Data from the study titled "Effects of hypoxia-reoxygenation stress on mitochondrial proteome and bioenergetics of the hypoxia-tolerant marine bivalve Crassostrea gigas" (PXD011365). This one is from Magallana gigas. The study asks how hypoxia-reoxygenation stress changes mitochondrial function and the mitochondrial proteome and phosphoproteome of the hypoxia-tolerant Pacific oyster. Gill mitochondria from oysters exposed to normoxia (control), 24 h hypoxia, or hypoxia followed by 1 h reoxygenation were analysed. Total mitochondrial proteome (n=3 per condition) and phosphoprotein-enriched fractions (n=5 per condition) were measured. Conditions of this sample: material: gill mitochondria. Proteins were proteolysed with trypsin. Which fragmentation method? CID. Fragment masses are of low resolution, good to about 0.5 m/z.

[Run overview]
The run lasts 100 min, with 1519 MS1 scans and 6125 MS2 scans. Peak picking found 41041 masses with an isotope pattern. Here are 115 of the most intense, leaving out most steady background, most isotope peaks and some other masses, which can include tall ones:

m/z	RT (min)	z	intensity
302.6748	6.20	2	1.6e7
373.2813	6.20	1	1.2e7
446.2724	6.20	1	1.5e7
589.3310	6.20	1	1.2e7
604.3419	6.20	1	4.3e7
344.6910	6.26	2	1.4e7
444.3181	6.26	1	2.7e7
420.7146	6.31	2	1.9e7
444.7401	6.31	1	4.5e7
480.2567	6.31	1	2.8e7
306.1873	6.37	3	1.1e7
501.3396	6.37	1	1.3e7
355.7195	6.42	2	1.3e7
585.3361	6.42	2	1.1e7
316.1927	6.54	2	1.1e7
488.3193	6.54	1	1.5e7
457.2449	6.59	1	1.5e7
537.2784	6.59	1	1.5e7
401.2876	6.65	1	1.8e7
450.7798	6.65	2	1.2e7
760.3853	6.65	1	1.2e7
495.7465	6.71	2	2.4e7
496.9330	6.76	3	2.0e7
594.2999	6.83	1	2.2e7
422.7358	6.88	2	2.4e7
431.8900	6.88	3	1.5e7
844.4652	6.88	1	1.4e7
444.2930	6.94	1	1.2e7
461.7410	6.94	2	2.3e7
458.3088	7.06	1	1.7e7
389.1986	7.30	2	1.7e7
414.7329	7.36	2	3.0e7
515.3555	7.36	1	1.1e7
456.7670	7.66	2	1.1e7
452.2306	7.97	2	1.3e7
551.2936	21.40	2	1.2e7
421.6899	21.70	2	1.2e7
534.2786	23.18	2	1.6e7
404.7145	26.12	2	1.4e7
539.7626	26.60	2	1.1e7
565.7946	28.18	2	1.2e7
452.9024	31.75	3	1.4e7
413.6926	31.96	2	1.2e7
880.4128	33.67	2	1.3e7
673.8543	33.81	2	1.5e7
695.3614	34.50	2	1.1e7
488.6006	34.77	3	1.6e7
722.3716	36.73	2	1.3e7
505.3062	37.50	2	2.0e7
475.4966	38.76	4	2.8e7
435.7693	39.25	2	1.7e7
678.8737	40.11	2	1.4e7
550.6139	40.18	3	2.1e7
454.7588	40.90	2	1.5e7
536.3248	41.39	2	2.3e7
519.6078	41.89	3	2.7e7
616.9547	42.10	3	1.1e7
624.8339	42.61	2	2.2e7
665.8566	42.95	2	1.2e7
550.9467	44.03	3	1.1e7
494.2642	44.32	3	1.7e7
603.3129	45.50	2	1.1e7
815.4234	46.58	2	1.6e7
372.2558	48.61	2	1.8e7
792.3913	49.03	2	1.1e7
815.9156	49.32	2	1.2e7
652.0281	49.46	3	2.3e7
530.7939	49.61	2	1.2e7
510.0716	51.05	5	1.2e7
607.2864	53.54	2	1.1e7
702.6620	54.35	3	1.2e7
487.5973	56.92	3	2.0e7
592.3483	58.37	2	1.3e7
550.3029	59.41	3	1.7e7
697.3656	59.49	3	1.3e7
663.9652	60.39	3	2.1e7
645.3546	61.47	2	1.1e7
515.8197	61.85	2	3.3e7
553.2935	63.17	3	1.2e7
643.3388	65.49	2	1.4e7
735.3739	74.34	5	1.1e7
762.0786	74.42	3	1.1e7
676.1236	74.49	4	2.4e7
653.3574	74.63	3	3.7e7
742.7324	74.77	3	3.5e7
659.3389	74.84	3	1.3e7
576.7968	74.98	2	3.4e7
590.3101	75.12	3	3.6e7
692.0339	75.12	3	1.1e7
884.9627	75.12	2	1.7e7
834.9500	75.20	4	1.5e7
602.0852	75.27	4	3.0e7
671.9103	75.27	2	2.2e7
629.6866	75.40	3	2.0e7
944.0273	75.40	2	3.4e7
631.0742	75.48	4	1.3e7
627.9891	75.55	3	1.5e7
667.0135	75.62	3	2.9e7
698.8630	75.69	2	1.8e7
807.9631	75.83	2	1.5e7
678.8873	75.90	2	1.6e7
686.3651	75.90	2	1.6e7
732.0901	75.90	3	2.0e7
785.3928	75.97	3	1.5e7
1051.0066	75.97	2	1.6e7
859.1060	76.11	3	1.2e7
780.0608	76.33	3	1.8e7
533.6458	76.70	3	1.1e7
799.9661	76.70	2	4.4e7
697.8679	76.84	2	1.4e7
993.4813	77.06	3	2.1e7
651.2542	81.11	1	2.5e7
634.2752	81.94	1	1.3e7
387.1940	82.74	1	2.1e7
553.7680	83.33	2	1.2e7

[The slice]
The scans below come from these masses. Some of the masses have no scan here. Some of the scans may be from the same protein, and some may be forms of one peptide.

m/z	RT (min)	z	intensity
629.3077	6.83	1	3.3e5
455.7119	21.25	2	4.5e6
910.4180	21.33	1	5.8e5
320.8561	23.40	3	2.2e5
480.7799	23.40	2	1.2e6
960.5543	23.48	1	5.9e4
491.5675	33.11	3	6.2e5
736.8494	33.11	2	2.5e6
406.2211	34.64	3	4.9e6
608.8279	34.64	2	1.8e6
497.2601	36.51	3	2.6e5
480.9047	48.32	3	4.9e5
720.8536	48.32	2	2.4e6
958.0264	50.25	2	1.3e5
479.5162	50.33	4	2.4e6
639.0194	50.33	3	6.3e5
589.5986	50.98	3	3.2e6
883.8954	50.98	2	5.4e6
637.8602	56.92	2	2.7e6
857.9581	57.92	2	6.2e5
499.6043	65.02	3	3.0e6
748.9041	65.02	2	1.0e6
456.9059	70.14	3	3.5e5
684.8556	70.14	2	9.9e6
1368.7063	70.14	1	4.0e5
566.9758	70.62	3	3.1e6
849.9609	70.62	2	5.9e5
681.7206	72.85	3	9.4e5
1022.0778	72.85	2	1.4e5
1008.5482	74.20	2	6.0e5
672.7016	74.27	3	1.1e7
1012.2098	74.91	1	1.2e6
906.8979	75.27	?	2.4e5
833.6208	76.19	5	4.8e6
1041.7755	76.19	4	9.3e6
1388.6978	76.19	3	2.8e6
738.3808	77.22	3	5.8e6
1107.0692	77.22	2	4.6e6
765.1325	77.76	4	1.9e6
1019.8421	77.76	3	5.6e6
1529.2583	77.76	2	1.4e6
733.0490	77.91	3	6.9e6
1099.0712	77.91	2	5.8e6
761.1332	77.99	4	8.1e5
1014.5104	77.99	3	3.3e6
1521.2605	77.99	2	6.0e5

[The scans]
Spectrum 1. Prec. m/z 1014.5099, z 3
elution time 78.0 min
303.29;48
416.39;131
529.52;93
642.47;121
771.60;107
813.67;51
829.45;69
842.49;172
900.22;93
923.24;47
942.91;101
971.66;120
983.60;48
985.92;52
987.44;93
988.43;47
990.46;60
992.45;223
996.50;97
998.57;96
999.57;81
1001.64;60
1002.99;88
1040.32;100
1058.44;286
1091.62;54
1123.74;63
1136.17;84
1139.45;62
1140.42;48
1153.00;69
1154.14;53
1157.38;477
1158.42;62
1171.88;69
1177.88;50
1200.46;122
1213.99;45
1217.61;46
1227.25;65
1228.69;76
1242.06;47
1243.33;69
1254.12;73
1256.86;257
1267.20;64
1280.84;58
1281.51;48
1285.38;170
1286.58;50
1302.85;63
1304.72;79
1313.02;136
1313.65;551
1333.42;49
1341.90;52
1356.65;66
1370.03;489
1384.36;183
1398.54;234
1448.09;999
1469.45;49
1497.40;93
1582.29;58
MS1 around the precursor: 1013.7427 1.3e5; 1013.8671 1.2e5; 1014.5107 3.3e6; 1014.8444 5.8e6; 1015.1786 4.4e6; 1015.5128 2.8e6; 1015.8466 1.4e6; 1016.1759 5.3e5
Peaks accounted for:
| m/z | ion |
|---|---|
| 303.29 | y3 +GVK |
| 416.39 | y4 +I |
| 529.52 | y5 +I |
| 642.47 | y6 +L |
| 771.60 | y7 +E |
| 842.49 | y8 +A |
| 971.66 | y9 +E |
| 829.45 | y15++ |
| 942.91 | y18++ +GAV |
| 1153.00 | y22++ |
| 1217.61 | y23++ +E |
| 1281.51 | y24++ +Q |
| 900.22 | b7 |
| 987.44 | b8 +S |
| 1058.44 | b9 +A |
| 1157.38 | b10 +V |
| 1285.38 | b12 +GA |
| 1384.36 | b13 +V |
| 1136.17 | b21++ |
| 1200.46 | b22++ +E |
| 1256.86 | b23++ +L |
| 1313.65 | b24++ +I |
| 1370.03 | b25++ +I |
| 1448.09 | b27++ +GV |
| 1040.32 | b9-H2O |
| 1139.45 | b10-H2O |
| 1091.62 | b20-H2O++ |
| 1304.72 | b24-H2O++ |
| 1356.65 | a13 |
| 992.45 | b18++ or y19++ |
| 1398.54 | b26++ or y13-NH3 |
| 988.43 | b8 isotope |
| 1158.42 | b10 isotope |
Top hit: AYNMQEYSAVGAVIEEDLSEAELIIGVK
How sure: confident, 99%
From: Saccharopine dehydrogenase (NAD(+), L-glutamate-forming) (A0A8W8LL21, Magallana gigas)

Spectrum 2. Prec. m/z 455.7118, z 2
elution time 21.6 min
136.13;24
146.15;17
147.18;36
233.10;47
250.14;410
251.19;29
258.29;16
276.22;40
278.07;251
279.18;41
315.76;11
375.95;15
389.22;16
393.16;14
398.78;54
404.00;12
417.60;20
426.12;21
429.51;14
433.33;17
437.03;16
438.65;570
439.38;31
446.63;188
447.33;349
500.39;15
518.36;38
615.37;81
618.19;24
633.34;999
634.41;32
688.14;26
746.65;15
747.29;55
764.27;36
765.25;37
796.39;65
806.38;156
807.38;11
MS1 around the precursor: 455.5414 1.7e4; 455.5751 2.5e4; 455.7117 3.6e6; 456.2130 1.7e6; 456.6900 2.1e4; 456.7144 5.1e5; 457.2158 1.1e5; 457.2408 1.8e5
Peaks accounted for:
| m/z | ion |
|---|---|
| 147.18 | y1 +K |
| 276.22 | y2 +E |
| 389.22 | y3 +L |
| 518.36 | y4 +E |
| 633.34 | y5 +D |
| 796.39 | y6 +Y |
| 398.78 | y6++ |
| 278.07 | b2 +NY |
| 393.16 | b3 +D |
| 764.27 | b6 +ELE |
| 615.37 | y5-H2O |
| 618.19 | b5-NH3 |
| 747.29 | b6-NH3 |
| 250.14 | a2 |
| 446.63 | precursor-H2O++ |
| 136.13 | imm(Y) |
| 634.41 | y5 isotope |
Top hit: NYDELEK
How sure: confident, 99%
From: Saccharopine dehydrogenase (NAD(+), L-glutamate-forming) (A0A8W8LL21, Magallana gigas)

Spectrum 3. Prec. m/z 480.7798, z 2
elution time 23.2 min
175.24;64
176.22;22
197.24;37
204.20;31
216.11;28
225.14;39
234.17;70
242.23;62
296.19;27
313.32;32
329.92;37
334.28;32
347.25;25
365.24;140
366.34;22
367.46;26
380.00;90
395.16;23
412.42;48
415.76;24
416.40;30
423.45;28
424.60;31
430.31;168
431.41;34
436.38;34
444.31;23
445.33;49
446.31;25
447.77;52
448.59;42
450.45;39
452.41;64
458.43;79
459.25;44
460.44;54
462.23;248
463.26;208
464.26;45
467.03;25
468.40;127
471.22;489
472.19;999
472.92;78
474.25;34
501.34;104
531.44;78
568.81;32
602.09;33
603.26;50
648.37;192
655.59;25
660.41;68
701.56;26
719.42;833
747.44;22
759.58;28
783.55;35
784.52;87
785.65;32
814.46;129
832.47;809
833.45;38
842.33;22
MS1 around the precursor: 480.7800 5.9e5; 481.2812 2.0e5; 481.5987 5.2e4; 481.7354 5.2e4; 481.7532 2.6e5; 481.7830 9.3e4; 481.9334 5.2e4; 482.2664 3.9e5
Peaks accounted for:
| m/z | ion |
|---|---|
| 430.31 | y4 |
| 501.34 | y5 +A |
| 648.37 | y6 +F |
| 719.42 | y7 +A |
| 832.47 | y8 +L |
| 242.23 | b2 +KL |
| 313.32 | b3 +A |
| 460.44 | b4 +F |
| 531.44 | b5 +A |
| 814.46 | b8 +PGE |
| 225.14 | b2-NH3 |
| 296.19 | b3-NH3 |
| 472.19 | precursor-H2O++ |
| 431.41 | y4 isotope |
| 833.45 | y8 isotope |
Top hit: KLAFAPGEK
How sure: confident, 99%
From: Saccharopine dehydrogenase (NAD(+), L-glutamate-forming) (A0A8W8LL21, Magallana gigas)

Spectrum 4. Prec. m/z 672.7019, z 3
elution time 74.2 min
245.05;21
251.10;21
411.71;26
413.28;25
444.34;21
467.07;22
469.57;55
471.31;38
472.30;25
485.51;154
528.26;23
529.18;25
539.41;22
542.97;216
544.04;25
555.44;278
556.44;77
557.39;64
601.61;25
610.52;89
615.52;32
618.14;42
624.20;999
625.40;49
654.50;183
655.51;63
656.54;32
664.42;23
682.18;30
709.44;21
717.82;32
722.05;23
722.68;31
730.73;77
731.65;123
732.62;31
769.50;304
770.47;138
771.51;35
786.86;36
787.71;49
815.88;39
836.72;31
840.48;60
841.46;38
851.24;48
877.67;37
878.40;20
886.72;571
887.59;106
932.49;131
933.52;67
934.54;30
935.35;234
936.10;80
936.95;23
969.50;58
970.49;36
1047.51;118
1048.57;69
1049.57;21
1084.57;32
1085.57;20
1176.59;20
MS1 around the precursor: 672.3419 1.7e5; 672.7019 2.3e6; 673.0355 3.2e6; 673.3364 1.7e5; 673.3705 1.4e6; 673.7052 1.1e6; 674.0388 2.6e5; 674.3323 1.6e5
Peaks accounted for:
| m/z | ion |
|---|---|
| 555.44 | y5 |
| 654.50 | y6 +V |
| 769.50 | y7 +D |
| 932.49 | y8 +Y |
| 1047.51 | y9 +D |
| 1176.59 | y10 +E |
| 786.86 | y13++ +LPW |
| 886.72 | y15++ +AK |
| 245.05 | b2 +FP |
| 444.34 | b4 +AK |
| 840.48 | b7 +LPW |
| 969.50 | b8 +E |
| 485.51 | b8++ |
| 1084.57 | b9 +D |
| 542.97 | b9++ |
| 624.20 | b10++ +Y |
| 731.65 | b12++ +DV |
| 539.41 | b5-H2O |
| 935.35 | y16++ or b16++ |
| 556.44 | y5 isotope |
| 655.51 | y6 isotope |
| 770.47 | y7 isotope |
| 841.46 | b7 isotope |
| 933.52 | y8 isotope |
| 970.49 | b8 isotope |
| 1048.57 | y9 isotope |
| 1085.57 | b9 isotope |
Top hit: FPAKLPWEDYDVPLVVK
How sure: confident, 99%
From: Saccharopine dehydrogenase (NAD(+), L-glutamate-forming) (A0A8W8LL21, Magallana gigas)

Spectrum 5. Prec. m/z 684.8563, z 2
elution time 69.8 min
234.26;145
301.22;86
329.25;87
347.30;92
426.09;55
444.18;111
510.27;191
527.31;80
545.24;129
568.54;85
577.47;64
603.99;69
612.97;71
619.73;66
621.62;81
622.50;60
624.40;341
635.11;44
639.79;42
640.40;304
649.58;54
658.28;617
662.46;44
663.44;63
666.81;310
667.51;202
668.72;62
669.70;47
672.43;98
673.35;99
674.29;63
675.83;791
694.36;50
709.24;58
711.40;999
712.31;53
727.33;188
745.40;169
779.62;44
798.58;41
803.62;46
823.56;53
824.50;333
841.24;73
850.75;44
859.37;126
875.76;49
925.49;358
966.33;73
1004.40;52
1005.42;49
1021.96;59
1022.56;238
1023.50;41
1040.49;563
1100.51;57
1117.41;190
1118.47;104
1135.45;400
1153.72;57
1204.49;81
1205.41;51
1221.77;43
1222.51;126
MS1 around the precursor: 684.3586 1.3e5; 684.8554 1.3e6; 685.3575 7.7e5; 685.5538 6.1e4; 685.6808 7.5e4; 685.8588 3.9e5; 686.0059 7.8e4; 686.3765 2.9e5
Peaks accounted for:
| m/z | ion |
|---|---|
| 234.26 | y2 +SK |
| 347.30 | y3 +L |
| 510.27 | y4 +Y |
| 624.40 | y5 +N |
| 711.40 | y6 +S |
| 824.50 | y7 +L |
| 925.49 | y8 +T |
| 1040.49 | y9 +D |
| 1153.72 | y10 +L |
| 577.47 | y10++ |
| 612.97 | y11++ +A |
| 444.18 | b5 |
| 545.24 | b6 +T |
| 658.28 | b7 +L |
| 745.40 | b8 +S |
| 859.37 | b9 +N |
| 1022.56 | b10 +Y |
| 1135.45 | b11 +L |
| 1222.51 | b12 +S |
| 694.36 | y6-NH3 |
| 568.54 | y10-H2O++ |
| 426.09 | b5-H2O |
| 527.31 | b6-H2O |
| 640.40 | b7-H2O |
| 727.33 | b8-H2O |
| 1004.40 | b10-H2O |
| 1204.49 | b12-H2O |
| 301.22 | a4 |
| 329.25 | b4 or y3-H2O |
| 675.83 | precursor-H2O++ |
| 712.31 | y6 isotope |
| 1205.41 | b12-H2O isotope |
Top hit: GSALDTLSNYLSK
How sure: confident, 99%
From: Saccharopine dehydrogenase (NAD(+), L-glutamate-forming) (A0A8W8LL21, Magallana gigas)

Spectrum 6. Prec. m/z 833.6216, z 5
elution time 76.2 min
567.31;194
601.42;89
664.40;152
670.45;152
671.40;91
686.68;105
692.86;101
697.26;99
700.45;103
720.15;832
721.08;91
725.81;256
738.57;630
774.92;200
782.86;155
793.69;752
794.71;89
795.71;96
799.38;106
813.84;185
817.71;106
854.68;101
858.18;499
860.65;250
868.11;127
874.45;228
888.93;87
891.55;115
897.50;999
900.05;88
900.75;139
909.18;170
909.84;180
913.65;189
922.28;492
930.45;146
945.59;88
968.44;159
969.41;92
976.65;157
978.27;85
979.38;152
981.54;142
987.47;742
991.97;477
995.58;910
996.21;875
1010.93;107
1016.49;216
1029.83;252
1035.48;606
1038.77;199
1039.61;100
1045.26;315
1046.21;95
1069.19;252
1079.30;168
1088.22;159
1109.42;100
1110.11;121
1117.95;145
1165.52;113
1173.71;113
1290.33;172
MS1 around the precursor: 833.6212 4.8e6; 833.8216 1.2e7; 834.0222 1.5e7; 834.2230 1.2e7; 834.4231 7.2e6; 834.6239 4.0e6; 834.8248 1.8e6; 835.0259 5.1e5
Peaks accounted for:
| m/z | ion |
|---|---|
| 670.45 | y6 |
| 799.38 | y7 +E |
| 720.15 | y12++ |
| 793.69 | y13++ +F |
| 858.18 | y14++ +E |
| 922.28 | y15++ +Q |
| 995.58 | y16++ +F |
| 1045.26 | y17++ +V |
| 1173.71 | y19++ +QE |
| 897.50 | y23+++ |
| 987.47 | y26+++ +GNV |
| 1035.48 | y28+++ +GS |
| 567.31 | b6 |
| 738.57 | b15++ |
| 1038.77 | b21++ |
| 1088.22 | b22++ +V |
| 1290.33 | b25++ +FQE |
Top hit: SIGPLVFVFTGSGNVSQGAQEVFQEFPHEYIEPESLPK
How sure: confident, 99%
From: Saccharopine dehydrogenase (NAD(+), L-glutamate-forming) (A0A8W8LL21, Magallana gigas)

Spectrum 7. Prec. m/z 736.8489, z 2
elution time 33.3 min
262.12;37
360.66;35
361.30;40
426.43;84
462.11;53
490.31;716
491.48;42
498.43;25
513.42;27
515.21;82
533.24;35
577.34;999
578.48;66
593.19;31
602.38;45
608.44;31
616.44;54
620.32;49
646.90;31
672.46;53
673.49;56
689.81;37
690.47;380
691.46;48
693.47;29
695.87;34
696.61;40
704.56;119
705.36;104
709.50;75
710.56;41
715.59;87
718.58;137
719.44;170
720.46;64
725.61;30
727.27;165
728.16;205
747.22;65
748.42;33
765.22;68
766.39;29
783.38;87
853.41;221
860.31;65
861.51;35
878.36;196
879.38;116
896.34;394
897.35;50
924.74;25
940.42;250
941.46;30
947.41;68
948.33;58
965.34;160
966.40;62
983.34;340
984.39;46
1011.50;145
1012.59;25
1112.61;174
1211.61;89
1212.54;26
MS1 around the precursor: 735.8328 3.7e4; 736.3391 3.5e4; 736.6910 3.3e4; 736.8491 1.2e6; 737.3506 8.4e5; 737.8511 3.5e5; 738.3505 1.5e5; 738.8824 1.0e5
Peaks accounted for:
| m/z | ion |
|---|---|
| 490.31 | y4 |
| 577.34 | y5 +S |
| 690.47 | y6 +I |
| 853.41 | y7 +Y |
| 940.42 | y8 +S |
| 1011.50 | y9 +A |
| 1112.61 | y10 +T |
| 1211.61 | y11 +V |
| 262.12 | b2 +NM(ox) |
| 361.30 | b3 +V |
| 462.11 | b4 +T |
| 533.24 | b5 +A |
| 620.32 | b6 +S |
| 783.38 | b7 +Y |
| 896.34 | b8 +I |
| 983.34 | b9 +S |
| 672.46 | y6-H2O |
| 515.21 | b5-H2O |
| 602.38 | b6-H2O |
| 765.22 | b7-H2O |
| 878.36 | b8-H2O |
| 965.34 | b9-H2O |
| 728.16 | precursor-H2O++ |
| 491.48 | y4 isotope |
| 578.48 | y5 isotope |
| 691.46 | y6 isotope |
| 897.35 | b8 isotope |
| 941.46 | y8 isotope |
| 984.39 | b9 isotope |
| 1012.59 | y9 isotope |
| 1212.54 | y11 isotope |
Top hit: NM(ox)VTASYISPAM(ox)R
How sure: confident, 99%
From: Saccharopine dehydrogenase (NAD(+), L-glutamate-forming) (A0A8W8LL21, Magallana gigas)

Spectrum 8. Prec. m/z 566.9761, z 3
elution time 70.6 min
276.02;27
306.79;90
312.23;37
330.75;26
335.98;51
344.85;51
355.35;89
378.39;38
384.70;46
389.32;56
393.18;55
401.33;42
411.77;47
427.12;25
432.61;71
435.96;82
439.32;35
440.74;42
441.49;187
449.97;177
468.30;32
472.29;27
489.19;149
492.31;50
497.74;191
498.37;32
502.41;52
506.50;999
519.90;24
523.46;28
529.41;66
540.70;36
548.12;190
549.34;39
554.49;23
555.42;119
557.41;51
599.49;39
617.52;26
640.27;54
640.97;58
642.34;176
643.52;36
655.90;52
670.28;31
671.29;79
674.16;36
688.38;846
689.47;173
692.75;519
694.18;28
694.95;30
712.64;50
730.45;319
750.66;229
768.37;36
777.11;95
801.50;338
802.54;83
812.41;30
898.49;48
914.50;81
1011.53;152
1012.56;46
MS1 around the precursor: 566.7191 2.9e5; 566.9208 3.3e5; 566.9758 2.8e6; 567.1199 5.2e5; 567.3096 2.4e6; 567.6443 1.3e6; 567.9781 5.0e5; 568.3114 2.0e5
Peaks accounted for:
| m/z | ion |
|---|---|
| 389.32 | y3 +IEK |
| 502.41 | y4 +I |
| 688.38 | y6 +DA |
| 801.50 | y7 +L |
| 401.33 | y7++ |
| 914.50 | y8 +L |
| 750.66 | y13++ |
| 557.41 | b5 |
| 898.49 | b8 +MPL |
| 449.97 | b8++ |
| 599.49 | b11++ +LDA |
| 655.90 | b12++ +I |
| 777.11 | b14++ +IE |
| 506.50 | y9++ or b9++ |
| 1011.53 | b9 or y9 |
| 689.47 | y6 isotope |
| 802.54 | y7 isotope |
Top hit: AQKDNMPLLDAIIEK
How sure: confident, 99%
From: Saccharopine dehydrogenase (NAD(+), L-glutamate-forming) (A0A8W8LL21, Magallana gigas)

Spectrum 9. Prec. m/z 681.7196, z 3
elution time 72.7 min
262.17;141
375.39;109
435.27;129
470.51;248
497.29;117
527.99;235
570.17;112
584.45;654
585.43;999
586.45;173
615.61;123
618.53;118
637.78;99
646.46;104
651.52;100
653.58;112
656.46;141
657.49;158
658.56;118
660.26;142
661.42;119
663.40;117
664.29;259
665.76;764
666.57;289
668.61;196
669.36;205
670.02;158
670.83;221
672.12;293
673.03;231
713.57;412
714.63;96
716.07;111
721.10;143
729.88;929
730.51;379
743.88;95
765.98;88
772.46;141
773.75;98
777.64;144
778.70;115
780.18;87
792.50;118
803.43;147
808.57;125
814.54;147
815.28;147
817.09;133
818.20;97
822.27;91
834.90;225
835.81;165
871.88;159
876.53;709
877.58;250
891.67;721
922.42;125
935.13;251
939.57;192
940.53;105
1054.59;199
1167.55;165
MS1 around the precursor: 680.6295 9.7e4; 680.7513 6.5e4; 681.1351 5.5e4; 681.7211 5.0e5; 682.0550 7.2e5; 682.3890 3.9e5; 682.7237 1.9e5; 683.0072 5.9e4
Peaks accounted for:
| m/z | ion |
|---|---|
| 262.17 | y2 +SR |
| 375.39 | y3 +L |
| 585.43 | y5 +PI |
| 713.57 | y6 +Q |
| 876.53 | y7 +Y |
| 618.53 | y10++ +MDI |
| 497.29 | b5 |
| 808.57 | b8 +PLT |
| 939.57 | b9 +M |
| 470.51 | b9++ |
| 1054.59 | b10 +D |
| 527.99 | b10++ |
| 584.45 | b11++ +I |
| 665.76 | b12++ +Y |
| 729.88 | b13++ +Q |
| 834.90 | b15++ +PI |
| 891.67 | b16++ +L |
| 721.10 | b13-H2O++ |
| 935.13 | b17++ or y17-H2O++ |
| 586.45 | y5 isotope |
| 714.63 | y6 isotope |
| 877.58 | y7 isotope |
| 940.53 | b9 isotope |
Top hit: RGVLAPLTMDIYQPILSR
How sure: confident, 99%
From: Saccharopine dehydrogenase (NAD(+), L-glutamate-forming) (A0A8W8LL21, Magallana gigas)

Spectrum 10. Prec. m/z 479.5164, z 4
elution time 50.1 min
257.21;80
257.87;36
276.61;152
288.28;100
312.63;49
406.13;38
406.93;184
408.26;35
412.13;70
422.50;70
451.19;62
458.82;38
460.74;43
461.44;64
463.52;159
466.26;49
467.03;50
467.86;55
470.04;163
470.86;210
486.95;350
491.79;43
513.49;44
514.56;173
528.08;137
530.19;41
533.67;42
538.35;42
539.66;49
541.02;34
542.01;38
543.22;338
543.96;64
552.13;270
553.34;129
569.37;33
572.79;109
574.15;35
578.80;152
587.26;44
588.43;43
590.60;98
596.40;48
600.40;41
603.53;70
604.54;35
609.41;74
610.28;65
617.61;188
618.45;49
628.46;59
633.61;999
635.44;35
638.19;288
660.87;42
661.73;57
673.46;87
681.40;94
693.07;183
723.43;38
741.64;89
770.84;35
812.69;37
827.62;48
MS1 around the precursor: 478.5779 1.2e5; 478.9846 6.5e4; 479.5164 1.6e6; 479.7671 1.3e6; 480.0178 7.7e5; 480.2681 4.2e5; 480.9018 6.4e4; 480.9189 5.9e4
Peaks accounted for:
| m/z | ion |
|---|---|
| 513.49 | y4 |
| 628.46 | y5 +D |
| 741.64 | y6 +L |
| 463.52 | y8++ +IA |
| 528.08 | y9++ +E |
| 638.19 | y11++ +GY |
| 673.46 | y12++ +A |
| 572.79 | y15+++ +VRD |
| 681.40 | b7-NH3 |
| 486.95 | b9-H2O++ |
| 543.22 | b10-H2O++ |
| 578.80 | b11-H2O++ |
| 693.07 | b13-H2O++ |
| 406.93 | y7++ or y10+++ |
| 590.60 | b16+++ or y16-H2O+++ |
Top hit: QAVRDAGYEIALDRLPK
How sure: confident, 99%
From: Saccharopine dehydrogenase (NAD(+), L-glutamate-forming) (A0A8W8LL21, Magallana gigas)

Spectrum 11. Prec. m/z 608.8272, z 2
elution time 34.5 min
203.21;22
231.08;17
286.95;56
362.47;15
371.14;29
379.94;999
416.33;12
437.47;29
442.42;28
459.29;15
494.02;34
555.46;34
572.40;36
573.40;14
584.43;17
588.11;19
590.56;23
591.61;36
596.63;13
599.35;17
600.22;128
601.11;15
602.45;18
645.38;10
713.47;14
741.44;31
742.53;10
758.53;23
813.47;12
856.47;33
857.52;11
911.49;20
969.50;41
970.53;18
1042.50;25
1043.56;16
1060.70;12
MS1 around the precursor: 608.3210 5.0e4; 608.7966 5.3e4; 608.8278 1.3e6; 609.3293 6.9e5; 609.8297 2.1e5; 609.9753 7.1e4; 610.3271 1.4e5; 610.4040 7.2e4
Peaks accounted for:
| m/z | ion |
|---|---|
| 572.40 | y4 |
| 379.94 | y6++ +GE |
| 437.47 | y7++ +D |
| 494.02 | y8++ +L |
| 1042.50 | b9 |
| 555.46 | y4-NH3 |
| 856.47 | y7-NH3 |
| 969.50 | y8-NH3 |
| 203.21 | a2 |
| 573.40 | y4 isotope |
| 857.52 | y7-NH3 isotope |
| 970.53 | y8-NH3 isotope |
| 1043.56 | b9 isotope |
Top hit: MVLDGEIQRR
How sure: confident, 99%
From: Saccharopine dehydrogenase (NAD(+), L-glutamate-forming) (A0A8W8LL21, Magallana gigas)

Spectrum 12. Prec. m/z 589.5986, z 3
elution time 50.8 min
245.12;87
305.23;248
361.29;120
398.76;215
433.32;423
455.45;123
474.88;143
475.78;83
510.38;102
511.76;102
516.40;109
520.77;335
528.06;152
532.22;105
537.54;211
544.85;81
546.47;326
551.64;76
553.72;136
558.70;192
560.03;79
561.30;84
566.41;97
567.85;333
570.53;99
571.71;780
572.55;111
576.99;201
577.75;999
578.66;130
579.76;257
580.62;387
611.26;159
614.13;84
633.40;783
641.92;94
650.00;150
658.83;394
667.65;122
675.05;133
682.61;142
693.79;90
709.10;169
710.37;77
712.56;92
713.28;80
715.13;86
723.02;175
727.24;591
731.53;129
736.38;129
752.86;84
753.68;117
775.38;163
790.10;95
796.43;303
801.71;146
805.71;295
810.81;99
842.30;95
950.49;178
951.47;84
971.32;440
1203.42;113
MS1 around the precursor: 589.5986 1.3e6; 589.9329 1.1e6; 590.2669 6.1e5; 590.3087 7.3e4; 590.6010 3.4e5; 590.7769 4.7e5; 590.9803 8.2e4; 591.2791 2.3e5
Peaks accounted for:
| m/z | ion |
|---|---|
| 305.23 | y3 +SAK |
| 433.32 | y4 +Q |
| 546.47 | y5 +I |
| 633.40 | y6 +S |
| 796.43 | y7 +Y |
| 398.76 | y7++ |
| 520.77 | y9++ +DE |
| 577.75 | y10++ +I |
| 658.83 | y11++ +Y |
| 614.13 | b5 |
| 727.24 | b6 +I |
| 842.30 | b7 +D |
| 971.32 | b8 +E |
| 567.85 | b9++ +Y |
| 611.26 | b10++ +S |
| 775.38 | b13++ +IQS |
| 810.81 | b14++ +A |
| 710.37 | b6-NH3 |
| 723.02 | b12-H2O++ |
Top hit: DSTM(ox)YIDEYSIQSAK
How sure: confident, 99%
From: Saccharopine dehydrogenase (NAD(+), L-glutamate-forming) (A0A8W8LL21, Magallana gigas)

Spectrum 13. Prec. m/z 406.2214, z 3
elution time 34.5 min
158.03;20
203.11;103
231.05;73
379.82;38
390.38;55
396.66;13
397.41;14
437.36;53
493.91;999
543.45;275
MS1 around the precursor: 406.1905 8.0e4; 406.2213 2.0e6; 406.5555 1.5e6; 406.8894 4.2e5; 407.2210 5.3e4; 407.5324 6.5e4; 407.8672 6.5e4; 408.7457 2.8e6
Peaks accounted for:
| m/z | ion |
|---|---|
| 437.36 | y7++ |
| 493.91 | y8++ +L |
| 543.45 | y9++ +V |
| 231.05 | b2 +MV |
| 158.03 | y1-NH3 |
| 203.11 | a2 |
Top hit: MVLDGEIQRR
How sure: fairly confident, 90%
From: Saccharopine dehydrogenase (NAD(+), L-glutamate-forming) (A0A8W8LL21, Magallana gigas)

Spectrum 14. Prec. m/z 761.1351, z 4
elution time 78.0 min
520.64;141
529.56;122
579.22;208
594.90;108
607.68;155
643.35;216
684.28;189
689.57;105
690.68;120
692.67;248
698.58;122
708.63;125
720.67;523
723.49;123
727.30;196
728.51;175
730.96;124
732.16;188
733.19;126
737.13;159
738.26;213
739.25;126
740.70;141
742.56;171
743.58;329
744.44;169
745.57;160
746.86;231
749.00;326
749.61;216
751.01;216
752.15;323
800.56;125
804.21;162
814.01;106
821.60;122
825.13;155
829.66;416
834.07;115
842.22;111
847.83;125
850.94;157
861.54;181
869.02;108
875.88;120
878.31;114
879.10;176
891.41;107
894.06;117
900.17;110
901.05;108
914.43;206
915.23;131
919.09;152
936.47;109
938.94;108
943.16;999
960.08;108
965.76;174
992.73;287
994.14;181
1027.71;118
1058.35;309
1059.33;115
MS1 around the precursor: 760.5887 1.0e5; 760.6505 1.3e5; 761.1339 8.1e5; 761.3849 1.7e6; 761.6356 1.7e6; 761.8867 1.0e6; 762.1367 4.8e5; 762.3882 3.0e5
Same neutral mass as scan 1, at another charge and at about the same time. Shared peaks include scan 1's b9, y15++ and y18++.
Peaks accounted for:
| m/z | ion |
|---|---|
| 829.66 | y15++ |
| 943.16 | y18++ +GAV |
| 1058.35 | b9 |
| 749.61 | b14++ |
| 814.01 | b15++ +E |
| 992.73 | y19++ or b18++ |
| 1059.33 | b9 isotope |
Top hit: AYNMQEYSAVGAVIEEDLSEAELIIGVK
How sure: fairly confident, 90%
From: Saccharopine dehydrogenase (NAD(+), L-glutamate-forming) (A0A8W8LL21, Magallana gigas)

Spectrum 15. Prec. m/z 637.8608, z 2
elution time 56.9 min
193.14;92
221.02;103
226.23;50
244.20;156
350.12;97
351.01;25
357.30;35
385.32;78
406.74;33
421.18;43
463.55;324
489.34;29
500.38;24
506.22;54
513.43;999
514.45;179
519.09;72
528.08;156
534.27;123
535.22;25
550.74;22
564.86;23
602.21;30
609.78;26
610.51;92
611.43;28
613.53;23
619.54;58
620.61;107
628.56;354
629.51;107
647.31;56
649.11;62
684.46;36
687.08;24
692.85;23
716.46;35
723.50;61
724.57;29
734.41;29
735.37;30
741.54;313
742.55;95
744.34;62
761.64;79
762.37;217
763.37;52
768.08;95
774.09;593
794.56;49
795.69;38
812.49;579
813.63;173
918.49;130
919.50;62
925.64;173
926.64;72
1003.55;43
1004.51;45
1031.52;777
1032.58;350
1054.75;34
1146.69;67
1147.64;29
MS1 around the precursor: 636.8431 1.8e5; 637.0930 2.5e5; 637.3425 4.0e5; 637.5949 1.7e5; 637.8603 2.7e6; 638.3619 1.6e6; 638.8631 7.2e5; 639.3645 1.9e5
Relative to scan 10, the neutral mass is about 640.33 Da lighter. The peaks in common include scan 10's y4, y6, y8++ and y9++.
Peaks accounted for:
| m/z | ion |
|---|---|
| 244.20 | y2 +PK |
| 357.30 | y3 +L |
| 513.43 | y4 +R |
| 741.54 | y6 +LD |
| 812.49 | y7 +A |
| 406.74 | y7++ |
| 925.64 | y8 +I |
| 463.55 | y8++ |
| 1054.75 | y9 +E |
| 528.08 | y9++ |
| 221.02 | b2 +GY |
| 350.12 | b3 +E |
| 534.27 | b5 +IA |
| 647.31 | b6 +L |
| 762.37 | b7 +D |
| 918.49 | b8 +R |
| 1031.52 | b9 +L |
| 226.23 | y2-H2O |
| 723.50 | y6-H2O |
| 794.56 | y7-H2O |
| 744.34 | b7-H2O |
| 193.14 | a2 |
| 734.41 | a7 |
| 1003.55 | a9 |
| 351.01 | b3 isotope |
| 514.45 | y4 isotope |
| 535.22 | b5 isotope |
| 724.57 | y6-H2O isotope |
| 742.55 | y6 isotope |
| 763.37 | b7 isotope |
| 813.63 | y7 isotope |
| 919.50 | b8 isotope |
| 926.64 | y8 isotope |
| 1032.58 | b9 isotope |
Top hit: GYEIALDRLPK
How sure: confident, 99%
From: Saccharopine dehydrogenase (NAD(+), L-glutamate-forming) (A0A8W8LL21, Magallana gigas)

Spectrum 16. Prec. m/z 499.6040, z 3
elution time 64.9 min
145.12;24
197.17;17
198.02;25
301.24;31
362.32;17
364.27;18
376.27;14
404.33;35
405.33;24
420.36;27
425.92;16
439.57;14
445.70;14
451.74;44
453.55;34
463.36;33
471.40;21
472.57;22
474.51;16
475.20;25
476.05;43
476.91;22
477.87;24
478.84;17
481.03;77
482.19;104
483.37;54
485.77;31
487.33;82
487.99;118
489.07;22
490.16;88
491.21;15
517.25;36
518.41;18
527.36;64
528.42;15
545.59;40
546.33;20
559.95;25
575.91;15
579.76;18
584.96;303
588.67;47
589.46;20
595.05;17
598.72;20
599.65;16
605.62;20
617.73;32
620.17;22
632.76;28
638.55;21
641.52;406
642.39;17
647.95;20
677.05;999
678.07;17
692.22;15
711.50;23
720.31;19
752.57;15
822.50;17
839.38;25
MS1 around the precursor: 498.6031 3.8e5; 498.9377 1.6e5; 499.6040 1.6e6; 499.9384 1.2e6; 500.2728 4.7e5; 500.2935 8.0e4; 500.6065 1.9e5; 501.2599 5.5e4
Relative to scan 5, this peptide measures about 128.09 Da heavier. Moved by the same mass, divided by the ion's charge: scan 5's y4 to 638.55 (y5 here), y6 to 839.38 (y7 here), y10++ to 641.52 (y11++ here), y11++ to 677.05 (y12++ here).
Peaks accounted for:
| m/z | ion |
|---|---|
| 638.55 | y5 |
| 839.38 | y7 +SN |
| 420.36 | y7++ |
| 584.96 | y10++ +DTL |
| 641.52 | y11++ +L |
| 677.05 | y12++ +A |
| 145.12 | b2 +GS |
Top hit: GSALDTLSNYLSKK
How sure: confident, 99%
From: Saccharopine dehydrogenase (NAD(+), L-glutamate-forming) (A0A8W8LL21, Magallana gigas)

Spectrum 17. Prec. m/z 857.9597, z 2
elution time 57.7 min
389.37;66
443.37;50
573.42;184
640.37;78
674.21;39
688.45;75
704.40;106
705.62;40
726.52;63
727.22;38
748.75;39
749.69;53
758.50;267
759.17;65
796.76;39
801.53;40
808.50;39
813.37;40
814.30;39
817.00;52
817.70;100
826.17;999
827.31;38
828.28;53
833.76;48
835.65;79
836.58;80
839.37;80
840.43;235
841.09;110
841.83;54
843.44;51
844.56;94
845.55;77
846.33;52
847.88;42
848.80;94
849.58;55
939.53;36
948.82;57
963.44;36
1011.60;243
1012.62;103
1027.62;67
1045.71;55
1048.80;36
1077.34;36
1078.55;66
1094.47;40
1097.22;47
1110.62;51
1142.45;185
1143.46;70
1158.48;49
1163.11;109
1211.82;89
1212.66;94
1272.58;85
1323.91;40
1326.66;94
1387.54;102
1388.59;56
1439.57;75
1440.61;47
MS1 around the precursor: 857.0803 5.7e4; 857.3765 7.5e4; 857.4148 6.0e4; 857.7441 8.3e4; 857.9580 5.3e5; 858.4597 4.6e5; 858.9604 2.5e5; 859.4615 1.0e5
Against scan 8, the neutral mass is about 16.00 Da heavier. Recurring here: scan 8's y3 and y6. Shifted by that mass, divided by the ion's charge: scan 8's y13++ to 758.50.
Peaks accounted for:
| m/z | ion |
|---|---|
| 389.37 | y3 +IEK |
| 573.42 | y5 +AI |
| 688.45 | y6 +D |
| 1011.60 | y9 +PLL |
| 1272.58 | y11 +NM(ox) |
| 1387.54 | y12 +D |
| 758.50 | y13++ +K |
| 443.37 | b4 |
| 704.40 | b6 +NM(ox) |
| 1027.62 | b9 +PLL |
| 1142.45 | b10 +D |
| 1326.66 | b12 +AI |
| 1439.57 | b13 +I |
| 848.80 | precursor-H2O++ |
| 1012.62 | y9 isotope |
| 1143.46 | b10 isotope |
| 1388.59 | y12 isotope |
| 1440.61 | b13 isotope |
Top hit: AQKDNM(ox)PLLDAIIEK
How sure: confident, 99%
From: Saccharopine dehydrogenase (NAD(+), L-glutamate-forming) (A0A8W8LL21, Magallana gigas)

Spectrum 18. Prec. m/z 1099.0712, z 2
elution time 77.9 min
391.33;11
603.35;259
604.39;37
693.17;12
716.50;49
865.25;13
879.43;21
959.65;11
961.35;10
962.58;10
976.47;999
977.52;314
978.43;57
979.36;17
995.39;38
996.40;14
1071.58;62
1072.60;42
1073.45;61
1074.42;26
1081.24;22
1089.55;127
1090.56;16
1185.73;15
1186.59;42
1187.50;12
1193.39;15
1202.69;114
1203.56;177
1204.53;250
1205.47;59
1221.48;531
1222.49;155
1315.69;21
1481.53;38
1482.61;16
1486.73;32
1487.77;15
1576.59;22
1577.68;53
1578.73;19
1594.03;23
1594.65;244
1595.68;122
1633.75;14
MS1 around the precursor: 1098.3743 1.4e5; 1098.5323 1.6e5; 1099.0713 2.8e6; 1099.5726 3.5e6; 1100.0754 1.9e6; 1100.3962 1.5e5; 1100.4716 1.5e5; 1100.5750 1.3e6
Peaks accounted for:
| m/z | ion |
|---|---|
| 603.35 | y5 |
| 716.50 | y6 +I |
| 879.43 | y7 +Y |
| 976.47 | y8 +P |
| 1089.55 | y9 +L |
| 1202.69 | y10 +L |
| 1315.69 | y11 +L |
| 1486.73 | y13 +GN |
| 995.39 | b9 |
| 1221.48 | b11 +LL |
| 1481.53 | b13 +PY |
| 1594.65 | b14 +I |
| 1071.58 | y9-H2O |
| 865.25 | b8-NH3 |
| 1203.56 | b11-H2O |
| 1204.53 | b11-NH3 |
| 1576.59 | b14-H2O |
| 1577.68 | b14-NH3 |
| 604.39 | y5 isotope |
| 977.52 | y8 isotope |
| 996.40 | b9 isotope |
| 1205.47 | b11-NH3 isotope |
| 1222.49 | b11 isotope |
| 1482.61 | b13 isotope |
| 1487.77 | y13 isotope |
| 1578.73 | b14-NH3 isotope |
| 1595.68 | b14 isotope |
Top hit: EATDFFGNLLLPYIPDMLK
How sure: confident, 99%
From: Saccharopine dehydrogenase (NAD(+), L-glutamate-forming) (A0A8W8LL21, Magallana gigas)

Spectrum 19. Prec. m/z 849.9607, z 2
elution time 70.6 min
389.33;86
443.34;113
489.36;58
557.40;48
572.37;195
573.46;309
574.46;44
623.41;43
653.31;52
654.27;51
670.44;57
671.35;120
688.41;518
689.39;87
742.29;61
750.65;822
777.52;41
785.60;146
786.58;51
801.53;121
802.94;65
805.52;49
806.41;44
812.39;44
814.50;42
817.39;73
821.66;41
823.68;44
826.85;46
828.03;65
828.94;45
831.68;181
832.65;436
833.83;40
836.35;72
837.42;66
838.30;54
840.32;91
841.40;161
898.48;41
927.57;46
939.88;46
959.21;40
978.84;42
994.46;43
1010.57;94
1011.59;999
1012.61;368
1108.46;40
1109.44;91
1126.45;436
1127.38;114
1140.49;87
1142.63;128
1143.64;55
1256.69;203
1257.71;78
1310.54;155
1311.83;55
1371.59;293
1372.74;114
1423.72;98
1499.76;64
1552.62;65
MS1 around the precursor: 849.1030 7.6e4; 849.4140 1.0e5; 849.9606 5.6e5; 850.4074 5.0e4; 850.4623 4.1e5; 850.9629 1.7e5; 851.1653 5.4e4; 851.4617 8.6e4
Same neutral mass as scan 8, at another charge and at about the same time. Shared peaks include that scan's b5, b8, y3, y7 and y13++.
Peaks accounted for:
| m/z | ion |
|---|---|
| 389.33 | y3 +IEK |
| 573.46 | y5 +AI |
| 801.53 | y7 +LD |
| 1011.59 | y9 +PL |
| 1142.63 | y10 +M |
| 1256.69 | y11 +N |
| 1371.59 | y12 +D |
| 1499.76 | y13 +K |
| 750.65 | y13++ |
| 814.50 | y14++ +Q |
| 443.34 | b4 |
| 557.40 | b5 +N |
| 785.60 | b7 +MP |
| 898.48 | b8 +L |
| 1126.45 | b10 +LD |
| 1310.54 | b12 +AI |
| 1423.72 | b13 +I |
| 1552.62 | b14 +E |
| 1108.46 | b10-H2O |
| 1109.44 | b10-NH3 |
| 671.35 | b6-NH3 or y6-NH3 |
| 688.41 | y6 or b6 |
| 574.46 | y5 isotope |
| 786.58 | b7 isotope |
| 1012.61 | y9 isotope |
| 1127.38 | b10 isotope |
| 1143.64 | y10 isotope |
| 1257.71 | y11 isotope |
| 1372.74 | y12 isotope |
Top hit: AQKDNMPLLDAIIEK
How sure: confident, 99%
From: Saccharopine dehydrogenase (NAD(+), L-glutamate-forming) (A0A8W8LL21, Magallana gigas)

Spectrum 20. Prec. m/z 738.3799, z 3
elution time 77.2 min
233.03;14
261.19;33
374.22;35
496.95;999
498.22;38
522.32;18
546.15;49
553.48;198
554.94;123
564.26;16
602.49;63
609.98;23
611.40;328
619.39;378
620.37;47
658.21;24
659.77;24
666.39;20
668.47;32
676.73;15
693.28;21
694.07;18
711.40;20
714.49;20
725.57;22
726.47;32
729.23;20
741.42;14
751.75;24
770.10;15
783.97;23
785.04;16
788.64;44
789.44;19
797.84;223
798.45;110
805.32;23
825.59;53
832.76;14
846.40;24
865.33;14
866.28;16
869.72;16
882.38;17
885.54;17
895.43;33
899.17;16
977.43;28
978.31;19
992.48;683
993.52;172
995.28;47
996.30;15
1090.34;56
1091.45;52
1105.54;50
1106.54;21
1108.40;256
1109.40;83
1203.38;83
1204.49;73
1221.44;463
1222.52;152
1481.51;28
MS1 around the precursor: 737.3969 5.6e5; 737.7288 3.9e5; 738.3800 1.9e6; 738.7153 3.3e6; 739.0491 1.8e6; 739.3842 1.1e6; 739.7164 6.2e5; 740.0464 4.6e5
Against scan 18, the neutral mass is about 15.99 Da heavier. Recurring here: that scan's b9, b11 and b13. Moved by the same mass: that scan's y5 to 619.39, y7 to 895.43, y8 to 992.48, y9 to 1105.54.
Peaks accounted for:
| m/z | ion |
|---|---|
| 619.39 | y5 |
| 895.43 | y7 +YI |
| 992.48 | y8 +P |
| 496.95 | y8++ |
| 1105.54 | y9 +L |
| 553.48 | y9++ |
| 609.98 | y10++ +L |
| 751.75 | y13++ +GNL |
| 825.59 | y14++ +F |
| 711.40 | b6 |
| 995.28 | b9 +GNL |
| 498.22 | b9++ |
| 1108.40 | b10 +L |
| 554.94 | b10++ |
| 1221.44 | b11 +L |
| 611.40 | b11++ |
| 659.77 | b12++ +P |
| 1481.51 | b13 +Y |
| 797.84 | b14++ +I |
| 846.40 | b15++ +P |
| 693.28 | b6-H2O |
| 1203.38 | b11-H2O |
| 620.37 | y5 isotope |
| 993.52 | y8 isotope |
| 996.30 | b9 isotope |
| 1106.54 | y9 isotope |
| 1109.40 | b10 isotope |
| 1222.52 | b11 isotope |
Top hit: EATDFFGNLLLPYIPDM(ox)LK
How sure: confident, 99%
From: Saccharopine dehydrogenase (NAD(+), L-glutamate-forming) (A0A8W8LL21, Magallana gigas)

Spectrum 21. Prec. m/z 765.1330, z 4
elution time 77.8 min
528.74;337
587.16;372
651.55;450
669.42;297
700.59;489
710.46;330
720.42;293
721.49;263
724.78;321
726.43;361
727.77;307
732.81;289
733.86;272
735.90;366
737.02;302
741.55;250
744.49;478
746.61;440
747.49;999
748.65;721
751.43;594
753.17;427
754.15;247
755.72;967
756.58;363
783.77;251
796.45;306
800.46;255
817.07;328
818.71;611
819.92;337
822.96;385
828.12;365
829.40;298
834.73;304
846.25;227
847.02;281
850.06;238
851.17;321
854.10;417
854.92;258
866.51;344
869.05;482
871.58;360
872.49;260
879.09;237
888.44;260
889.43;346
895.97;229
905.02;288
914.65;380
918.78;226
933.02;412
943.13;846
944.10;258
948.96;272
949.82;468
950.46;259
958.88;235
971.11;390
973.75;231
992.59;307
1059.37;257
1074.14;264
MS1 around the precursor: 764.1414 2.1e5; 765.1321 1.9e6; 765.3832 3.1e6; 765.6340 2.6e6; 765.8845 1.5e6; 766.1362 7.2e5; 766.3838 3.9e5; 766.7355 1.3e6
Peaks accounted for:
| m/z | ion |
|---|---|
| 829.40 | y15++ |
| 879.09 | y16++ +V |
| 914.65 | y17++ +A |
| 943.13 | y18++ +G |
| 992.59 | y19++ +V |
| 753.17 | b6 |
| 754.15 | b6 isotope |
Top hit: AYNM(ox)QEYSAVGAVIEEDLSEAELIIGVK
How sure: fairly confident, 90%
From: Saccharopine dehydrogenase (NAD(+), L-glutamate-forming) (A0A8W8LL21, Magallana gigas)

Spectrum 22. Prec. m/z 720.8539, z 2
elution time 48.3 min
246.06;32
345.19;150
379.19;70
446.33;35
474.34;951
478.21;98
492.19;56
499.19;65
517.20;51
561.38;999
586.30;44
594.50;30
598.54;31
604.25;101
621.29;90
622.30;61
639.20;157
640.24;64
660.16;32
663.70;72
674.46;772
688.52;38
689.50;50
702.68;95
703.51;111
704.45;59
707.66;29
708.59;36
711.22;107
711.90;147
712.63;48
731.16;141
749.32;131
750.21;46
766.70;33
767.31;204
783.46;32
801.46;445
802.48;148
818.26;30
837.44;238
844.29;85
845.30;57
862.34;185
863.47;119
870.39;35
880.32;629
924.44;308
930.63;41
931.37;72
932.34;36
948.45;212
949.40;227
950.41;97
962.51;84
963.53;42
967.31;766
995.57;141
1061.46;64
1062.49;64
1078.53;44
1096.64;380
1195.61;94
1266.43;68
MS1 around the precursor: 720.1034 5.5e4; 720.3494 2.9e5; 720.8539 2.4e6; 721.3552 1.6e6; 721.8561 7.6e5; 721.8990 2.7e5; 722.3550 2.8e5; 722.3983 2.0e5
Peaks accounted for:
| m/z | ion |
|---|---|
| 474.34 | y4 |
| 561.38 | y5 +S |
| 674.46 | y6 +I |
| 837.44 | y7 +Y |
| 924.44 | y8 +S |
| 995.57 | y9 +A |
| 1096.64 | y10 +T |
| 1195.61 | y11 +V |
| 598.54 | y11++ |
| 246.06 | b2 +NM |
| 345.19 | b3 +V |
| 446.33 | b4 +T |
| 517.20 | b5 +A |
| 604.25 | b6 +S |
| 767.31 | b7 +Y |
| 880.32 | b8 +I |
| 967.31 | b9 +S |
| 1266.43 | b12 +PAM |
| 1078.53 | y10-H2O |
| 499.19 | b5-H2O |
| 586.30 | b6-H2O |
| 749.32 | b7-H2O |
| 862.34 | b8-H2O |
| 949.40 | b9-H2O |
| 711.90 | precursor-H2O++ |
Top hit: NMVTASYISPAMR
How sure: confident, 99%
From: Saccharopine dehydrogenase (NAD(+), L-glutamate-forming) (A0A8W8LL21, Magallana gigas)

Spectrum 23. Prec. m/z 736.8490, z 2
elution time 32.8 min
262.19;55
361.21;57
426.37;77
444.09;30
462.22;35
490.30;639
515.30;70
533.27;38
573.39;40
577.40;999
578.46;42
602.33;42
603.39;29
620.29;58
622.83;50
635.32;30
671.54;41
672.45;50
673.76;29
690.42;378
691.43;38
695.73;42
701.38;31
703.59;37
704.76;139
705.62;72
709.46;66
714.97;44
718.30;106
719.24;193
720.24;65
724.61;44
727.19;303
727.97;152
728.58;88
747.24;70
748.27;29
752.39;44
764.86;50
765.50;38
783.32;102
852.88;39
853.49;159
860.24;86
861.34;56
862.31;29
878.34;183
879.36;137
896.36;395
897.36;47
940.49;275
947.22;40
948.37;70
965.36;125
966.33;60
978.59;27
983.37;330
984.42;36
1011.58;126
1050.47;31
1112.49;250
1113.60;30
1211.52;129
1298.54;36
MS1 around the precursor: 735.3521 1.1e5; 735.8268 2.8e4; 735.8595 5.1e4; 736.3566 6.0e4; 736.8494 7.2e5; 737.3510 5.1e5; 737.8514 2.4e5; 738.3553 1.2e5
The same precursor as scan 7. Shared peaks include that scan's y4, y5, y6, y7, y8, y9, y10 and y11.
Peaks accounted for:
| m/z | ion |
|---|---|
| 490.30 | y4 |
| 577.40 | y5 +S |
| 690.42 | y6 +I |
| 853.49 | y7 +Y |
| 940.49 | y8 +S |
| 1011.58 | y9 +A |
| 1112.49 | y10 +T |
| 1211.52 | y11 +V |
| 262.19 | b2 +NM(ox) |
| 361.21 | b3 +V |
| 462.22 | b4 +T |
| 533.27 | b5 +A |
| 620.29 | b6 +S |
| 783.32 | b7 +Y |
| 896.36 | b8 +I |
| 983.37 | b9 +S |
| 1298.54 | b12 +PAM(ox) |
| 672.45 | y6-H2O |
| 444.09 | b4-H2O |
| 515.30 | b5-H2O |
| 602.33 | b6-H2O |
| 765.50 | b7-H2O |
| 878.34 | b8-H2O |
| 965.36 | b9-H2O |
| 578.46 | y5 isotope |
| 691.43 | y6 isotope |
| 897.36 | b8 isotope |
| 984.42 | b9 isotope |
| 1113.60 | y10 isotope |
Top hit: NM(ox)VTASYISPAM(ox)R
How sure: confident, 99%
From: Saccharopine dehydrogenase (NAD(+), L-glutamate-forming) (A0A8W8LL21, Magallana gigas)

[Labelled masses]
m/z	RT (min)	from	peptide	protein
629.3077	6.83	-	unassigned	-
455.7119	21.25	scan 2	NYDELEK	Saccharopine dehydrogenase (NAD(+), L-glutamate-forming) (A0A8W8LL21)
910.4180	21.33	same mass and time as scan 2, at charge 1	NYDELEK	Saccharopine dehydrogenase (NAD(+), L-glutamate-forming) (A0A8W8LL21)
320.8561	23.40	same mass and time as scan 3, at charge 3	KLAFAPGEK	Saccharopine dehydrogenase (NAD(+), L-glutamate-forming) (A0A8W8LL21)
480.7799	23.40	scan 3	KLAFAPGEK	Saccharopine dehydrogenase (NAD(+), L-glutamate-forming) (A0A8W8LL21)
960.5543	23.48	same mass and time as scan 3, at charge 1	KLAFAPGEK	Saccharopine dehydrogenase (NAD(+), L-glutamate-forming) (A0A8W8LL21)
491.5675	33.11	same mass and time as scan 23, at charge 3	NM(ox)VTASYISPAM(ox)R	Saccharopine dehydrogenase (NAD(+), L-glutamate-forming) (A0A8W8LL21)
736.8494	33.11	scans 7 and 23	NM(ox)VTASYISPAM(ox)R	Saccharopine dehydrogenase (NAD(+), L-glutamate-forming) (A0A8W8LL21)
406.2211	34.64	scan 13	MVLDGEIQRR	Saccharopine dehydrogenase (NAD(+), L-glutamate-forming) (A0A8W8LL21)
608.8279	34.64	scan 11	MVLDGEIQRR	Saccharopine dehydrogenase (NAD(+), L-glutamate-forming) (A0A8W8LL21)
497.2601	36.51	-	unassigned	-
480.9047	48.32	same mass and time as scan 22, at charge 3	NMVTASYISPAMR	Saccharopine dehydrogenase (NAD(+), L-glutamate-forming) (A0A8W8LL21)
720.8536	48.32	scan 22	NMVTASYISPAMR	Saccharopine dehydrogenase (NAD(+), L-glutamate-forming) (A0A8W8LL21)
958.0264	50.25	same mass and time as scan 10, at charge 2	QAVRDAGYEIALDRLPK	Saccharopine dehydrogenase (NAD(+), L-glutamate-forming) (A0A8W8LL21)
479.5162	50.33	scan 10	QAVRDAGYEIALDRLPK	Saccharopine dehydrogenase (NAD(+), L-glutamate-forming) (A0A8W8LL21)
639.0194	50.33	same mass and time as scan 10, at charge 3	QAVRDAGYEIALDRLPK	Saccharopine dehydrogenase (NAD(+), L-glutamate-forming) (A0A8W8LL21)
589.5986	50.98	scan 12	DSTM(ox)YIDEYSIQSAK	Saccharopine dehydrogenase (NAD(+), L-glutamate-forming) (A0A8W8LL21)
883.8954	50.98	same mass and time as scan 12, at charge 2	DSTM(ox)YIDEYSIQSAK	Saccharopine dehydrogenase (NAD(+), L-glutamate-forming) (A0A8W8LL21)
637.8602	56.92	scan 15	GYEIALDRLPK	Saccharopine dehydrogenase (NAD(+), L-glutamate-forming) (A0A8W8LL21)
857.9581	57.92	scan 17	AQKDNM(ox)PLLDAIIEK	Saccharopine dehydrogenase (NAD(+), L-glutamate-forming) (A0A8W8LL21)
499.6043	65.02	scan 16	GSALDTLSNYLSKK	Saccharopine dehydrogenase (NAD(+), L-glutamate-forming) (A0A8W8LL21)
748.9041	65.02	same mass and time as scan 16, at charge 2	GSALDTLSNYLSKK	Saccharopine dehydrogenase (NAD(+), L-glutamate-forming) (A0A8W8LL21)
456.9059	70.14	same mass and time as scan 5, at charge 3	GSALDTLSNYLSK	Saccharopine dehydrogenase (NAD(+), L-glutamate-forming) (A0A8W8LL21)
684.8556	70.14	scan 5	GSALDTLSNYLSK	Saccharopine dehydrogenase (NAD(+), L-glutamate-forming) (A0A8W8LL21)
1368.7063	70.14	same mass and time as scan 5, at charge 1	GSALDTLSNYLSK	Saccharopine dehydrogenase (NAD(+), L-glutamate-forming) (A0A8W8LL21)
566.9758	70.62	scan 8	AQKDNMPLLDAIIEK	Saccharopine dehydrogenase (NAD(+), L-glutamate-forming) (A0A8W8LL21)
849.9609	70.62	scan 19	AQKDNMPLLDAIIEK	Saccharopine dehydrogenase (NAD(+), L-glutamate-forming) (A0A8W8LL21)
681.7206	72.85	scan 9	RGVLAPLTMDIYQPILSR	Saccharopine dehydrogenase (NAD(+), L-glutamate-forming) (A0A8W8LL21)
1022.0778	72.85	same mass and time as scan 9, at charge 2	RGVLAPLTMDIYQPILSR	Saccharopine dehydrogenase (NAD(+), L-glutamate-forming) (A0A8W8LL21)
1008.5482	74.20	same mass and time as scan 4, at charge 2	FPAKLPWEDYDVPLVVK	Saccharopine dehydrogenase (NAD(+), L-glutamate-forming) (A0A8W8LL21)
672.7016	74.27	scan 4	FPAKLPWEDYDVPLVVK	Saccharopine dehydrogenase (NAD(+), L-glutamate-forming) (A0A8W8LL21)
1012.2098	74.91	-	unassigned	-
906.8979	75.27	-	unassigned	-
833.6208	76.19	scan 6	SIGPLVFVFTGSGNVSQGAQEVFQEFPHEYIEPESLPK	Saccharopine dehydrogenase (NAD(+), L-glutamate-forming) (A0A8W8LL21)
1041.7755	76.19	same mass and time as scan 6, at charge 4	SIGPLVFVFTGSGNVSQGAQEVFQEFPHEYIEPESLPK	Saccharopine dehydrogenase (NAD(+), L-glutamate-forming) (A0A8W8LL21)
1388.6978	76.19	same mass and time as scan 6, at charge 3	SIGPLVFVFTGSGNVSQGAQEVFQEFPHEYIEPESLPK	Saccharopine dehydrogenase (NAD(+), L-glutamate-forming) (A0A8W8LL21)
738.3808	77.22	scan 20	EATDFFGNLLLPYIPDM(ox)LK	Saccharopine dehydrogenase (NAD(+), L-glutamate-forming) (A0A8W8LL21)
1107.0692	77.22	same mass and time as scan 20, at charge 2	EATDFFGNLLLPYIPDM(ox)LK	Saccharopine dehydrogenase (NAD(+), L-glutamate-forming) (A0A8W8LL21)
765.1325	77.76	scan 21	AYNM(ox)QEYSAVGAVIEEDLSEAELIIGVK	Saccharopine dehydrogenase (NAD(+), L-glutamate-forming) (A0A8W8LL21)
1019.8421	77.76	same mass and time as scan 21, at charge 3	AYNM(ox)QEYSAVGAVIEEDLSEAELIIGVK	Saccharopine dehydrogenase (NAD(+), L-glutamate-forming) (A0A8W8LL21)
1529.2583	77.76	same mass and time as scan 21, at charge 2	AYNM(ox)QEYSAVGAVIEEDLSEAELIIGVK	Saccharopine dehydrogenase (NAD(+), L-glutamate-forming) (A0A8W8LL21)
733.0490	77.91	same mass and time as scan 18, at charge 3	EATDFFGNLLLPYIPDMLK	Saccharopine dehydrogenase (NAD(+), L-glutamate-forming) (A0A8W8LL21)
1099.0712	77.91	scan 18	EATDFFGNLLLPYIPDMLK	Saccharopine dehydrogenase (NAD(+), L-glutamate-forming) (A0A8W8LL21)
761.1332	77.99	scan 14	AYNMQEYSAVGAVIEEDLSEAELIIGVK	Saccharopine dehydrogenase (NAD(+), L-glutamate-forming) (A0A8W8LL21)
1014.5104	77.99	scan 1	AYNMQEYSAVGAVIEEDLSEAELIIGVK	Saccharopine dehydrogenase (NAD(+), L-glutamate-forming) (A0A8W8LL21)
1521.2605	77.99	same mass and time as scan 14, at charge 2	AYNMQEYSAVGAVIEEDLSEAELIIGVK	Saccharopine dehydrogenase (NAD(+), L-glutamate-forming) (A0A8W8LL21)

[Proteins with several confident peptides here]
- Scans 1, 2, 3, 4, 5, 6, 7, 8, 9, 10, 11, 12, 13, 14, 15, 16, 17, 18, 19, 20, 21, 22 and 23: 15 peptides of Saccharopine dehydrogenase (NAD(+), L-glutamate-forming) (A0A8W8LL21, Magallana gigas). These scans cover residues 112-139, 161-175, 242-296, 457-492, 584-590, 620-632, 752-766, 860-881 and 932-958 of its 973 residues.